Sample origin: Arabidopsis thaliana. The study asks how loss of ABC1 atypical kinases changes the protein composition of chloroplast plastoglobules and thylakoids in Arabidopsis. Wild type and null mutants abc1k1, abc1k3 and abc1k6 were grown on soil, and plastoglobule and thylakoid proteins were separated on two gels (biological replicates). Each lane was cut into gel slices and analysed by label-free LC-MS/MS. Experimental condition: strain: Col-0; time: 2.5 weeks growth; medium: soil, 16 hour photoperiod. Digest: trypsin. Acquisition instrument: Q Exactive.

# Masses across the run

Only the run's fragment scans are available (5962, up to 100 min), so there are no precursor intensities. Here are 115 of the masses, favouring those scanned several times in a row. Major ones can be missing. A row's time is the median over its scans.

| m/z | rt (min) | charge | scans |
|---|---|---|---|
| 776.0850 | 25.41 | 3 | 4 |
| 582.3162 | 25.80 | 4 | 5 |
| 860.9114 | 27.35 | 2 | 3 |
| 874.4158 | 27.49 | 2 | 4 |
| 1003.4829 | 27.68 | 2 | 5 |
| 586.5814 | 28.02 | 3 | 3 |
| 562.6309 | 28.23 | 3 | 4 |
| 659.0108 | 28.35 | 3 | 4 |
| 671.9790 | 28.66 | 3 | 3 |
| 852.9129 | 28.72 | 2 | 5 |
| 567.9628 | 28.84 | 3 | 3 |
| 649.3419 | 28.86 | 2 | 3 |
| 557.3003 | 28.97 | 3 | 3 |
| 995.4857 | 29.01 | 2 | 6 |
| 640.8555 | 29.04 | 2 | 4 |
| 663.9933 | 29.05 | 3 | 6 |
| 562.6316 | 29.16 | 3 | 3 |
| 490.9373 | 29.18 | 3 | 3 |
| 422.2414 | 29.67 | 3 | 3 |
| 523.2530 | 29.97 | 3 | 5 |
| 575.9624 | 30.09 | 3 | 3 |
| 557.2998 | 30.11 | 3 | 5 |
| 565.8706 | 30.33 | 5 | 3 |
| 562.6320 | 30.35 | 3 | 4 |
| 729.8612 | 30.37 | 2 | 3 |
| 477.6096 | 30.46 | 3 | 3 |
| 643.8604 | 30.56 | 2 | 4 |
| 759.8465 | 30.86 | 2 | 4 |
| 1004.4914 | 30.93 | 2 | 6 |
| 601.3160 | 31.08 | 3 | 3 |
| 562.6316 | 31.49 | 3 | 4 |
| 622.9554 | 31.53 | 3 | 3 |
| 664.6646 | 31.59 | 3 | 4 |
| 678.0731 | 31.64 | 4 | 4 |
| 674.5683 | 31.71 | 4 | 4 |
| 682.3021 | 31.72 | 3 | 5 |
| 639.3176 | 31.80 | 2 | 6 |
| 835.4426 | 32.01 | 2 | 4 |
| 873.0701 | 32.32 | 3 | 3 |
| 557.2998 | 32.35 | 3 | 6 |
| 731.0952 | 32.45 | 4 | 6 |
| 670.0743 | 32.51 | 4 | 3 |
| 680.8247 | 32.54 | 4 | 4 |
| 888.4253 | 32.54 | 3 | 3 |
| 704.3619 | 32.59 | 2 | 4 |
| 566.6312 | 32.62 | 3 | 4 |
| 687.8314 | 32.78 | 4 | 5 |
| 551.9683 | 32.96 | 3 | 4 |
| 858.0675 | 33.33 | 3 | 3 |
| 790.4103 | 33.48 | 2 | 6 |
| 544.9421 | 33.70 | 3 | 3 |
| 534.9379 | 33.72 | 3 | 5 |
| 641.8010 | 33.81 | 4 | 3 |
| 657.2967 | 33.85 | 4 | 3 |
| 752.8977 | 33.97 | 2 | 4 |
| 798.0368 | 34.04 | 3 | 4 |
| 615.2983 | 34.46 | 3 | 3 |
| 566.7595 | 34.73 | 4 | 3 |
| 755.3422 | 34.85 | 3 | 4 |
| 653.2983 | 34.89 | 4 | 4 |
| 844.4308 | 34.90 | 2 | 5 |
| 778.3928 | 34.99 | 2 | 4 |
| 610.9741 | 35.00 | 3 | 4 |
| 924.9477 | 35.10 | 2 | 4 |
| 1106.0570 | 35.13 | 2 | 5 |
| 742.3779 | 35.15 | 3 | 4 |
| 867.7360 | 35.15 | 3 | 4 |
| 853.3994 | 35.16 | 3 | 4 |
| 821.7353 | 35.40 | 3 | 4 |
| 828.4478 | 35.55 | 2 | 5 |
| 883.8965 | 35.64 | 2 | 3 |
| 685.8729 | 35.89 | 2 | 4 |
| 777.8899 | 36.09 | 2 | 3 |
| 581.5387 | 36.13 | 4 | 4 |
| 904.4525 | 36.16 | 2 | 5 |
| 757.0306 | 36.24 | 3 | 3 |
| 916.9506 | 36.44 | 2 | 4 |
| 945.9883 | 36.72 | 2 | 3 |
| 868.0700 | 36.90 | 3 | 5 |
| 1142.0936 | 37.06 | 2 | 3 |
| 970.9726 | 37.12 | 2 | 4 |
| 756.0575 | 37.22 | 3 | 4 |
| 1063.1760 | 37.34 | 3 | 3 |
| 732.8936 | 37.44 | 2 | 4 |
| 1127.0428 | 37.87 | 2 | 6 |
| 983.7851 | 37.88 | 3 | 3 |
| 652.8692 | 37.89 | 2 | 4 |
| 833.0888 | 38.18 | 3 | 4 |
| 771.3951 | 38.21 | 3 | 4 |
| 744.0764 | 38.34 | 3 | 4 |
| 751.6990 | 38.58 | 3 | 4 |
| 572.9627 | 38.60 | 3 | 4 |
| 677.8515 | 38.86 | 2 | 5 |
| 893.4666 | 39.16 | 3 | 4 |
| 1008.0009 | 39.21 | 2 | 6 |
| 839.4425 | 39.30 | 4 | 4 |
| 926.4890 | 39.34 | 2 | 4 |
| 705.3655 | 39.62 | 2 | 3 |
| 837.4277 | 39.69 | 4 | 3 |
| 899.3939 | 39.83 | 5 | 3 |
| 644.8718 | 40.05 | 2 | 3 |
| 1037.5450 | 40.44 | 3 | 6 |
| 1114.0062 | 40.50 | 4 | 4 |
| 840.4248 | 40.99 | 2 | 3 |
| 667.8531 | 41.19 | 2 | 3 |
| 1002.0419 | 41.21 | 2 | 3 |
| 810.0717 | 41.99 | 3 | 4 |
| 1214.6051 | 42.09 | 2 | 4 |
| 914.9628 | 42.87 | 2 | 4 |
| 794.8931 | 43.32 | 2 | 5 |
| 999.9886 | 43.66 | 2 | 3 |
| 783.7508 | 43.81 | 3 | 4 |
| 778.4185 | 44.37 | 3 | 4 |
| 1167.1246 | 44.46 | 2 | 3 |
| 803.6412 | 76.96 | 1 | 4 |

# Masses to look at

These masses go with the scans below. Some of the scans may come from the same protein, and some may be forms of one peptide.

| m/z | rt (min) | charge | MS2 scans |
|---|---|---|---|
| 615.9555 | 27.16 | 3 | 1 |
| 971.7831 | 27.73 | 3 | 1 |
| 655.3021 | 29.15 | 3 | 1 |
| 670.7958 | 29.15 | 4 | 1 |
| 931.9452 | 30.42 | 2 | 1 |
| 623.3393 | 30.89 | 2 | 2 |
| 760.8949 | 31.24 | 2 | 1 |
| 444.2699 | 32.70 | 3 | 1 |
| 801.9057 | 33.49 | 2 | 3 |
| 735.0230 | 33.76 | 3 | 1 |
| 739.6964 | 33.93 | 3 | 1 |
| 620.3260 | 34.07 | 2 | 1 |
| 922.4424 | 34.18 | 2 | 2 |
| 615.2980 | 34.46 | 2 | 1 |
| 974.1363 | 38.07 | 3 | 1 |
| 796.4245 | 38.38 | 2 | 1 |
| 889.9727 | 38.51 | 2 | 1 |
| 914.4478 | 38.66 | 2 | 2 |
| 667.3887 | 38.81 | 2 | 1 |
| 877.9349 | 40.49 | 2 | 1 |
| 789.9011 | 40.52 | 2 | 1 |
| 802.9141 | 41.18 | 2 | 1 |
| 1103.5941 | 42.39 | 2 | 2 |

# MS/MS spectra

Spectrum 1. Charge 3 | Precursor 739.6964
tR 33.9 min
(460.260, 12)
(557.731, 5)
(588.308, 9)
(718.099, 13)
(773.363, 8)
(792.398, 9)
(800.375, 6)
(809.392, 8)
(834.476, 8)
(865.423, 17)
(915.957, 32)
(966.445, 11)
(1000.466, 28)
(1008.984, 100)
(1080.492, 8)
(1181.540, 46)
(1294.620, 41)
Best candidate: SLGETLANHLTNC(pam)GFQSTPR
Confidence in the match: probable
Identified fragments: 1008.984 [y18(2+)], 1181.540 [y10], 1294.620 [y11], 915.957 [y16(2+)], 1000.466 [y18-17(2+)], 865.423 [y15(2+)], 966.445 [y8], 792.398 [y7], 588.308 [y5], 1080.492 [y9], 773.363 [y13(2+)], 800.375 [y14-17(2+)]

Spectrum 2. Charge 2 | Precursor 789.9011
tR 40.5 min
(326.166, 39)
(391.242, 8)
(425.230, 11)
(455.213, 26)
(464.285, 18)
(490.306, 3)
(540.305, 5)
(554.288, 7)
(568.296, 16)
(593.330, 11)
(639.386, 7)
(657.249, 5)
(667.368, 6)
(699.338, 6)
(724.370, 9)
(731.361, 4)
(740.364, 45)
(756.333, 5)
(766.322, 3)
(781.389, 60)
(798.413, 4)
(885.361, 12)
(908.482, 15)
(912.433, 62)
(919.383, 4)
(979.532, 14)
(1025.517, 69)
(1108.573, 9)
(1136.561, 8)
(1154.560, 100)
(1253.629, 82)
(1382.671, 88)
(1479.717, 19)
Best candidate: VPEVELMGMEGFIK
Confidence in the match: secure
Identified fragments: 1154.560 [y10], 1382.671 [y12], 1253.629 [y11], 1025.517 [y9], 912.433 [y8], 781.389 [y7], 740.364 [y13(2+)], 455.213 [int(PEVE)], 1479.717 [y13], 464.285 [y4], 568.296 [int(PEVEL)], 593.330 [y5], 724.370 [y6], 1136.561 [y10-18], 554.288 [b5], 699.338 [int(PEVELM)], 667.368 [b6], 798.413 [b7], 731.361 [y13-18(2+)]

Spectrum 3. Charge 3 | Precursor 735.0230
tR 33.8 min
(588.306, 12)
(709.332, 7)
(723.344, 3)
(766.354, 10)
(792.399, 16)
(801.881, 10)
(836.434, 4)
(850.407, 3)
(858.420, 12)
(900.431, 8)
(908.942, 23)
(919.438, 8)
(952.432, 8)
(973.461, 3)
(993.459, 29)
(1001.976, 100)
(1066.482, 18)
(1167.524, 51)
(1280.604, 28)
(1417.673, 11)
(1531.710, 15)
Relative to scan 1, the neutral mass is about 14.02 Da lighter. The peaks in common include scan 1's y5 and y7. Moved by the same mass, divided by the ion's charge: scan 1's y8 to 952.432, y9 to 1066.482, y10 to 1167.524, y11 to 1280.604, y13(2+) to 766.354.
Best candidate: SLGETLANHLTNC(cam)GFQSTPR
Confidence in the match: secure
Identified fragments: 1001.976 [y18(2+)], 1167.524 [y10], 993.459 [y18-17(2+)], 1280.604 [y11], 908.942 [y16(2+)], 1066.482 [y9], 792.399 [y7], 1531.710 [y13], 588.306 [y5], 858.420 [y15(2+)], 1417.673 [y12], 766.354 [y13(2+)], 801.881 [y14(2+)], 900.431 [y16-17(2+)], 952.432 [y8], 709.332 [y12(2+)], 973.461 [y17(2+)]

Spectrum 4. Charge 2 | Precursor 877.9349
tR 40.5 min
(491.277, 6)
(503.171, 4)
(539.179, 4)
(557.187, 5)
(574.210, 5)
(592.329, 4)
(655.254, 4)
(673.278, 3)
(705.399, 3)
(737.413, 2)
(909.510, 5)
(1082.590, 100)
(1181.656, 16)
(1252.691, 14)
Best candidate: DSNGEAVPFTFVLGSSK
Confidence in the match: probable
Identified fragments: 1082.590 [y10], 1181.656 [y11], 1252.691 [y12], 491.277 [y5], 557.187 [b6-17], 574.210 [b6], 503.171 [b5], 705.399 [int(PFTFVL)], 673.278 [b7], 737.413 [y7]

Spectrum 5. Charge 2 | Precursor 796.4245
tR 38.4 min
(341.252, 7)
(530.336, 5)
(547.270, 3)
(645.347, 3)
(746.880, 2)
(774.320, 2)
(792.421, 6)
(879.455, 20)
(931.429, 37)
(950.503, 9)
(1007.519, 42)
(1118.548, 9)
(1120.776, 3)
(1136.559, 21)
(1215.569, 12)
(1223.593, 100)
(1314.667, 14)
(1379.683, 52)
Best candidate: VLGVSEGASFDEILR
Confidence in the match: secure
Identified fragments: 1223.593 [y11], 1379.683 [y13], 1007.519 [y9], 1136.559 [y10], 879.455 [y7], 950.503 [y8], 1118.548 [y10-18], 792.421 [y6], 530.336 [y4], 645.347 [y5], 746.880 [y14(2+)]

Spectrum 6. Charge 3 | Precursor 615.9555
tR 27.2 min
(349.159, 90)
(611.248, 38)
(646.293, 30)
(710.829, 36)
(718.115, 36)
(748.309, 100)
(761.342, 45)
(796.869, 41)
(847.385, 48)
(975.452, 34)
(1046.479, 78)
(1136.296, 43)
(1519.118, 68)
Best candidate: GPVATEGSTAQVHFDC(cam)R(me)
Confidence in the match: favoured
Runners-up: GPVATEGSTAQVHFD(me)C(cam)R (outside chance)
Positional isomers that this scan does not fully resolve.
Identified fragments (best match): 748.309 [y5], 349.159 [y2], 1046.479 [y8], 847.385 [y6], 761.342 [y13(2+)], 796.869 [y14(2+)], 710.829 [y12(2+)], 975.452 [y7], 646.293 [y11(2+)]

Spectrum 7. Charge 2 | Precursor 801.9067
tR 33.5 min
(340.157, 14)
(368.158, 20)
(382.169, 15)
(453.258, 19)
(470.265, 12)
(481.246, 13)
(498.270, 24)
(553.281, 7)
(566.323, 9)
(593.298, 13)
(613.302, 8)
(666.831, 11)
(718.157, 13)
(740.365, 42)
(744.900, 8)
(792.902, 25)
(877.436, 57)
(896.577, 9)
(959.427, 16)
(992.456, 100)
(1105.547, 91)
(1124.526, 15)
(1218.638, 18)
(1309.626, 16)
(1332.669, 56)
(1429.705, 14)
Best candidate: GGGVNLIDHFNGQFK
Confidence in the match: secure
Identified fragments: 992.456 [y8], 1105.547 [y9], 877.436 [y7], 1332.669 [y11], 740.365 [y6], 792.902 [prec-18(2+)], 498.270 [b6], 368.158 [b5-17], 1218.638 [y10], 1309.626 [b13], 1124.526 [b11], 593.298 [y5], 481.246 [b6-17], 666.831 [y11(2+)], 553.281 [y9(2+)]

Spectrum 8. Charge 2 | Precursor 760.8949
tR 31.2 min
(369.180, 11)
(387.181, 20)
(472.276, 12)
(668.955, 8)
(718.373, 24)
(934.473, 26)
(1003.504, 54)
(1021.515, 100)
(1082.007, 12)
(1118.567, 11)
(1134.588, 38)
Best candidate: IGSEISSLTLEESR
Confidence in the match: uncertain
Identified fragments: 1021.515 [y9], 1003.504 [y9-18], 1134.588 [y10], 934.473 [y8], 387.181 [b4], 369.180 [b4-18]

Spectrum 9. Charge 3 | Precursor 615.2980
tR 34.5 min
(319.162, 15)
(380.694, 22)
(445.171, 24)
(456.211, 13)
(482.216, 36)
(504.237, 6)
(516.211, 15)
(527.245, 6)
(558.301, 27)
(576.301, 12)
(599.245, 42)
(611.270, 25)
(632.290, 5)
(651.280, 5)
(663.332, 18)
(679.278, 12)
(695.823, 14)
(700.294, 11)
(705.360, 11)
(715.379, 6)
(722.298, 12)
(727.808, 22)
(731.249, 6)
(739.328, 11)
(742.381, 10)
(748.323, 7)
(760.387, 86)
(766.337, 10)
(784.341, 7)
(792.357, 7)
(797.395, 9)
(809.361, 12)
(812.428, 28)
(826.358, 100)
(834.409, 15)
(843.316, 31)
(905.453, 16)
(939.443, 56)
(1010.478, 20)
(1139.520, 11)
Best candidate: LIYPAM(ox)EALSQEYGDK
Confidence in the match: secure
Identified fragments: 826.358 [y7], 939.443 [y8], 611.270 [y5], 1010.478 [y9], 905.453 [b8], 319.162 [y3], 834.409 [b7], 516.211 [int(PAM(ox)EA)], 809.361 [y14(2+)], 722.298 [y6-17], 705.360 [b6], 739.328 [y6], 1139.520 [y10]

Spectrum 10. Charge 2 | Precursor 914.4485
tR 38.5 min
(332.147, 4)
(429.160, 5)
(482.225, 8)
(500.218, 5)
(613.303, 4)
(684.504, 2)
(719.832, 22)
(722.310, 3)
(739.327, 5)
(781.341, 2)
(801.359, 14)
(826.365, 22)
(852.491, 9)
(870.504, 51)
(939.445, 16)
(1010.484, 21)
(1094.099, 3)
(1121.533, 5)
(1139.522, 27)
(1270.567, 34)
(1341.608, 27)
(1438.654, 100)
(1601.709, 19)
Compared with scan 9, the neutral mass is about 15.99 Da lighter. Shared peaks include that scan's y6, y7, y8, y9 and y10. Moved by the same mass, divided by the ion's charge: that scan's y14(2+) to 801.359.
Best candidate: LIYPAMEALSQEYGDK
Confidence in the match: secure
Identified fragments: 1438.654 [y13], 1270.567 [y11], 1341.608 [y12], 1139.522 [y10], 719.832 [y13(2+)], 826.365 [y7], 1010.484 [y9], 1601.709 [y14], 939.445 [y8], 801.359 [y14(2+)], 482.225 [y4], 500.218 [int(PAMEA)], 739.327 [y6], 613.303 [int(PAMEAL)]

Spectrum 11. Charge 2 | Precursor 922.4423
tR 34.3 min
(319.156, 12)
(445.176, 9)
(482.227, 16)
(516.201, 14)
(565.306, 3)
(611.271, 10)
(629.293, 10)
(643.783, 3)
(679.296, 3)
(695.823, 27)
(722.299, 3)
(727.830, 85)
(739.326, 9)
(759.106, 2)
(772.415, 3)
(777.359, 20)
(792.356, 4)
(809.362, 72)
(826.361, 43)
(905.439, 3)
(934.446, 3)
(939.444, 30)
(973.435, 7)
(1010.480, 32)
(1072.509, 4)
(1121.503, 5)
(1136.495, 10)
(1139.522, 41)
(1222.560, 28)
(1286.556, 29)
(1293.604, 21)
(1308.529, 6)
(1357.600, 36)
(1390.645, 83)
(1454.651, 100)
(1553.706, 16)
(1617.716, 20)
Same neutral mass as scan 9, at another charge and at about the same time. Recurring here: that scan's b8, y5, y6, y7, y8, y9, y10 and y14(2+).
Best candidate: LIYPAM(ox)EALSQEYGDK
Confidence in the match: secure
Identified fragments: 1454.651 [y13], 727.830 [y13(2+)], 1390.645 [y13-64], 809.362 [y14(2+)], 826.361 [y7], 1139.522 [y10], 1357.600 [y12], 1010.480 [y9], 939.444 [y8], 1286.556 [y11], 1222.560 [y11-64], 1293.604 [y12-64], 1617.716 [y14], 777.359 [y14-64(2+)], 482.227 [y4], 1553.706 [y14-64], 611.271 [y5], 629.293 [int(PAM(ox)EAL)], 445.176 [int(PAM(ox)E)], 739.326 [y6], 1121.503 [y10-18], 679.296 [y12(2+)], 643.783 [y11(2+)], 905.439 [b8], 722.299 [y6-17]

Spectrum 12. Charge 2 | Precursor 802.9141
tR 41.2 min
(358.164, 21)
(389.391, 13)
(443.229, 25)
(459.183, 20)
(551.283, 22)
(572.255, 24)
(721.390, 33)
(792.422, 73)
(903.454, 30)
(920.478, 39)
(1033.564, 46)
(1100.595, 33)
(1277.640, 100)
Best candidate: IDVDELQAVAQEFK
Confidence in the match: probable
Identified fragments: 1277.640 [y11], 792.422 [y7], 1033.564 [y9], 920.478 [y8], 721.390 [y6], 903.454 [y8-17], 572.255 [b5], 551.283 [y4]

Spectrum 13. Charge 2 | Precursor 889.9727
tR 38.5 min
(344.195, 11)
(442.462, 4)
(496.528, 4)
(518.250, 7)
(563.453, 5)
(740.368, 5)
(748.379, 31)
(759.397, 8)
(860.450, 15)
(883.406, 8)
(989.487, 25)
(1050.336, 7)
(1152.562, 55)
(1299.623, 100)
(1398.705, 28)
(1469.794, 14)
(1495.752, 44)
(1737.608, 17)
Best candidate: IGIPVFYETQIDNAAK
Confidence in the match: secure
Identified fragments: 1299.623 [y11], 1152.562 [y10], 1495.752 [y13], 748.379 [y13(2+)], 1398.705 [y12], 989.487 [y9], 860.450 [y8], 759.397 [y7], 518.250 [y5]

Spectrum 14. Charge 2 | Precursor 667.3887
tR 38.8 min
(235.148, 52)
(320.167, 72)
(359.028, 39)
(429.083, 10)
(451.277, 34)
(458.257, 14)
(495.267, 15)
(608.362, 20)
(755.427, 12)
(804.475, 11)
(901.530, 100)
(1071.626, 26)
Best candidate: VYGLPHFILFK
Confidence in the match: probable
Identified fragments: 901.530 [y7], 320.167 [b3], 235.148 [a2], 451.277 [y7(2+)], 1071.626 [y9], 755.427 [int(PHFILF)], 804.475 [y6]

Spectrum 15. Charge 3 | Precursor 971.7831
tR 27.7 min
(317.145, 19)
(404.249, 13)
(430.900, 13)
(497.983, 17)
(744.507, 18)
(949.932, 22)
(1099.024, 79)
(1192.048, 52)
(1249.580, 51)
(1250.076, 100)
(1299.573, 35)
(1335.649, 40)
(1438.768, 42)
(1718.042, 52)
Best candidate: SAASVDADADLSSSTSLETEEDEKAKEK
Confidence in the match: uncertain
Identified fragments: 1250.076 [y23(2+) M+1], 1099.024 [y20(2+)], 1192.048 [y22(2+)], 1249.580 [y23(2+)], 1335.649 [y11], 317.145 [b4], 404.249 [y3]

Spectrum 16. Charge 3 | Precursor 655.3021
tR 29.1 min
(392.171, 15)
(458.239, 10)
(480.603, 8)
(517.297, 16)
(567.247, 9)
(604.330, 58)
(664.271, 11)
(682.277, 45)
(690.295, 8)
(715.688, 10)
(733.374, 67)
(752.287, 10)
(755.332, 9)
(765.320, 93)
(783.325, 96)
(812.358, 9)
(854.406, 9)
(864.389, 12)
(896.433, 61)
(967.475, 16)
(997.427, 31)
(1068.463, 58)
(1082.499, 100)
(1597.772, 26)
Best candidate: HLGGSDDTVDAYESGELAK
Confidence in the match: secure
Identified fragments: 1082.499 [y10], 783.325 [b8], 765.320 [b8-18], 733.374 [y7], 896.433 [y8], 604.330 [y6], 1068.463 [b11], 682.277 [b7], 997.427 [b10], 517.297 [y5], 967.475 [y9], 392.171 [b8(2+)], 864.389 [b9-18], 664.271 [b7-18], 755.332 [a8], 567.247 [b6]

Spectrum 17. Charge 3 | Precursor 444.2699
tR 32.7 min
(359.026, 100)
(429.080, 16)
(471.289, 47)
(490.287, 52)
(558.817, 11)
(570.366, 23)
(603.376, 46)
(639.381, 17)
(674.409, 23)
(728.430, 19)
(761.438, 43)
Best candidate: KLSAAVSAILETK
Confidence in the match: probable
Identified fragments: 490.287 [y4], 471.289 [b5], 603.376 [y5], 761.438 [y7], 570.366 [b6], 674.409 [y6], 728.430 [b8], 639.381 [b7-18]

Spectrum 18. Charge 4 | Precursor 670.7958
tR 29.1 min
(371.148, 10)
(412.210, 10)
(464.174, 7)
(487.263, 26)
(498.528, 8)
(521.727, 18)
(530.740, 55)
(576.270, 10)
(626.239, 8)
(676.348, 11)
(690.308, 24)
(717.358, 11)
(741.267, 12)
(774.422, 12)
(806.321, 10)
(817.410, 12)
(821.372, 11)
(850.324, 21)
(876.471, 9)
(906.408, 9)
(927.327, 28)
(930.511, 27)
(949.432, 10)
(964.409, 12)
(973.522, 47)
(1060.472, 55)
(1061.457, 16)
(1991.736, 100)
Best candidate: SAASVDADADLSSSTSLETEEDEKAK, carrying an aluminium ion in place of three protons (+23.958 Da) at an undetermined site
Confidence in the match: uncertain
Identified fragments: 530.740 [y9-18(2+)], 1060.472 [y9-18], 927.327 [b10], 1061.457 [y9-17], 741.267 [b8], 949.432 [y8], 626.239 [b7]

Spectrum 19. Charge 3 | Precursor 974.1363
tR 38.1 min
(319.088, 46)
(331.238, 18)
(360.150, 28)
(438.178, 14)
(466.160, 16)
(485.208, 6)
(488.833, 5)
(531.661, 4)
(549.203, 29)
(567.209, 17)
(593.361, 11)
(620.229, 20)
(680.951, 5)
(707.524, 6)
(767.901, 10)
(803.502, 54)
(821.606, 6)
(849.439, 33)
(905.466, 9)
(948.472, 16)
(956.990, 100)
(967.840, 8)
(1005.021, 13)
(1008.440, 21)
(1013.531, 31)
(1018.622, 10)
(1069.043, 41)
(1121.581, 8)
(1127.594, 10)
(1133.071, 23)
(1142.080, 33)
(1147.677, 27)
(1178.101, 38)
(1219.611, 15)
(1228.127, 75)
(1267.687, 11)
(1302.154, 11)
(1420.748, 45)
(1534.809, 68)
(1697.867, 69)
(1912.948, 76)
Best candidate: (ac)-M(ox)EFTAEQLSQYNGTDESKPIYVAIK
Confidence in the match: secure
Identified fragments: 956.990 [y17(2+)], 1912.948 [y17], 1228.127 [y22(2+)], 1697.867 [y15], 1534.809 [y14], 803.502 [y7], 1420.748 [y13], 1069.043 [y19-17(2+)], 1142.080 [y20(2+)], 849.439 [y15(2+)], 1013.531 [y18(2+)], 549.203 [b4-18], 1147.677 [y10], 1133.071 [y20-18(2+)], 1008.440 [b8], 620.229 [b5-18], 331.238 [y3], 567.209 [b4], 948.472 [y17-17(2+)], 466.160 [b3], 1219.611 [y22-17(2+)], 438.178 [a3], 1005.021 [y18-17(2+)], 593.361 [y5], 767.901 [y14(2+)], 1018.622 [y9]

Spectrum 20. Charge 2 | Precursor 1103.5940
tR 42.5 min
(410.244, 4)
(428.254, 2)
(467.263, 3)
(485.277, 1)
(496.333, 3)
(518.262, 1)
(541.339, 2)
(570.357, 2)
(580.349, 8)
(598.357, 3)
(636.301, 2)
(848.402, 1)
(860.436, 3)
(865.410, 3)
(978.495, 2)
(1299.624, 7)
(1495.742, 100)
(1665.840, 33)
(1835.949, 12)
Relative to scan 13, the neutral mass is about 427.24 Da heavier. The peaks in common include scan 13's y5, y8, y11 and y13.
Best candidate: SVALGIGIPVFYETQIDNAAK
Confidence in the match: probable
Identified fragments: 1495.742 [y13], 1665.840 [y15], 1835.949 [y17], 580.349 [b7-18], 1299.624 [y11], 410.244 [b5-18], 598.357 [b7], 860.436 [y8], 428.254 [b5], 541.339 [b6], 636.301 [int(PVFYE)], 518.262 [y5]

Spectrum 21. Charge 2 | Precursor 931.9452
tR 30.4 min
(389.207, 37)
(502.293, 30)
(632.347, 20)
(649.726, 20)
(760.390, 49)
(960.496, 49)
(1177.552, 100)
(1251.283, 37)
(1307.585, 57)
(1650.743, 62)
Best candidate: VISEQEGC(cam)SIEELNAGK
Confidence in the match: probable
Identified fragments: 1177.552 [y11], 1650.743 [y15], 960.496 [y9], 760.390 [y7], 389.207 [y4], 502.293 [y5]

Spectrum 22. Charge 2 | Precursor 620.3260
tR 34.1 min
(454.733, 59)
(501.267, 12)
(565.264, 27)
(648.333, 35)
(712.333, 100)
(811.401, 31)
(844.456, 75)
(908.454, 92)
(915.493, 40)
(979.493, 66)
Best candidate: FIAPVFAEM(ox)AK
Confidence in the match: secure
Identified fragments: 712.333 [y6], 908.454 [y8], 844.456 [y8-64], 979.493 [y9], 454.733 [y8(2+)], 915.493 [y9-64], 648.333 [y6-64], 811.401 [y7], 565.264 [y5], 501.267 [y5-64]

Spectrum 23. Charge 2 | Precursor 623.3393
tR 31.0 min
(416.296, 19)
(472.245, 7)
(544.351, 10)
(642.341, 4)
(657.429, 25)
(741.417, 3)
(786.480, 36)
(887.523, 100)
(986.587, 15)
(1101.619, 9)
Best candidate: SGDVTELQIGVK
Confidence in the match: secure
Identified fragments: 887.523 [y8], 786.480 [y7], 657.429 [y6], 986.587 [y9], 544.351 [y5], 1101.619 [y10], 472.245 [int(TELQ)]

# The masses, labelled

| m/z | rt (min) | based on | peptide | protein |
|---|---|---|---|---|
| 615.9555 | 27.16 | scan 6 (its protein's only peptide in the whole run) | GPVATEGSTAQVHFDC(cam)R(me) (site uncertain) | FKBP18 (rests on one peptide) |
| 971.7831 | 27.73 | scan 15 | SAASVDADADLSSSTSLETEEDEKAKEK (uncertain) | FTRA2, if the peptide is right |
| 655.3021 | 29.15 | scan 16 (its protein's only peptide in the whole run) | HLGGSDDTVDAYESGELAK | GRXC4 (rests on one peptide) |
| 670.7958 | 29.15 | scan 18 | SAASVDADADLSSSTSLETEEDEKAK with an aluminium ion in place of three protons (+23.958 Da) (unlocalised) (only a guess) | FTRA2, if the peptide is right |
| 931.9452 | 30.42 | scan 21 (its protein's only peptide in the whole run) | VISEQEGC(cam)SIEELNAGK | CRR9 (rests on one peptide) |
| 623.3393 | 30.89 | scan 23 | SGDVTELQIGVK | FKBP15-1 |
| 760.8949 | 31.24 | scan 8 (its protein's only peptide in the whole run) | IGSEISSLTLEESR (uncertain) | RPL12B, if the peptide is right (rests on one peptide) |
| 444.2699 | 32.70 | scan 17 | KLSAAVSAILETK | hypothetical protein (A0A7G2F4B9) |
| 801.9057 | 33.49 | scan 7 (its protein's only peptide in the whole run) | GGGVNLIDHFNGQFK | BSD2 (rests on one peptide) |
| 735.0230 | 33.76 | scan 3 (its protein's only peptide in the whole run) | SLGETLANHLTNC(cam)GFQSTPR | PAA1 (rests on one peptide) |
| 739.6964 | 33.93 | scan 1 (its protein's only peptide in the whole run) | SLGETLANHLTNC(pam)GFQSTPR | PAA1 (rests on one peptide) |
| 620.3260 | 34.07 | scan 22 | FIAPVFAEM(ox)AK | TRX5 |
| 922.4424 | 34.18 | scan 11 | LIYPAM(ox)EALSQEYGDK | ATHX |
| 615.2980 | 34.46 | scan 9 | LIYPAM(ox)EALSQEYGDK | ATHX |
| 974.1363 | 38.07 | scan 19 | (ac)-M(ox)EFTAEQLSQYNGTDESKPIYVAIK | MP3 |
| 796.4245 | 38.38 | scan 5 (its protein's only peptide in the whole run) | VLGVSEGASFDEILR | Protein CHAPERONE-LIKE PROTEIN OF POR1, chloroplastic (A0A654EUN3) (rests on one peptide) |
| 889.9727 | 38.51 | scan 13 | IGIPVFYETQIDNAAK | LQY1 |
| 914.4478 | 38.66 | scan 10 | LIYPAMEALSQEYGDK | ATHX |
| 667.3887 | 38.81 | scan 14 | VYGLPHFILFK | ATHX |
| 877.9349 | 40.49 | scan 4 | DSNGEAVPFTFVLGSSK | FKBP17-1 |
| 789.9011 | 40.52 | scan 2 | VPEVELMGMEGFIK | FTRA2 |
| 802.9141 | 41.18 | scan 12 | IDVDELQAVAQEFK | TRX5 |
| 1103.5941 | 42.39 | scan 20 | SVALGIGIPVFYETQIDNAAK | LQY1 |

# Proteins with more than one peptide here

- Scans 9, 10, 11 and 14: 2 peptides of Thioredoxin X, chloroplastic (ATHX, Q8LD49). These scans cover residues 104-119 and 139-149 of its 182 residues.
- Scans 12 and 22: 2 peptides of Thioredoxin H5 (TRX5, Q39241). These scans cover residues 44-54 and 64-77 of its 118 residues.
- Scans 13 and 20: 2 peptides of Protein disulfide-isomerase LQY1, chloroplastic (LQY1, Q8GSJ6). These scans cover residues 60-80 of its 154 residues.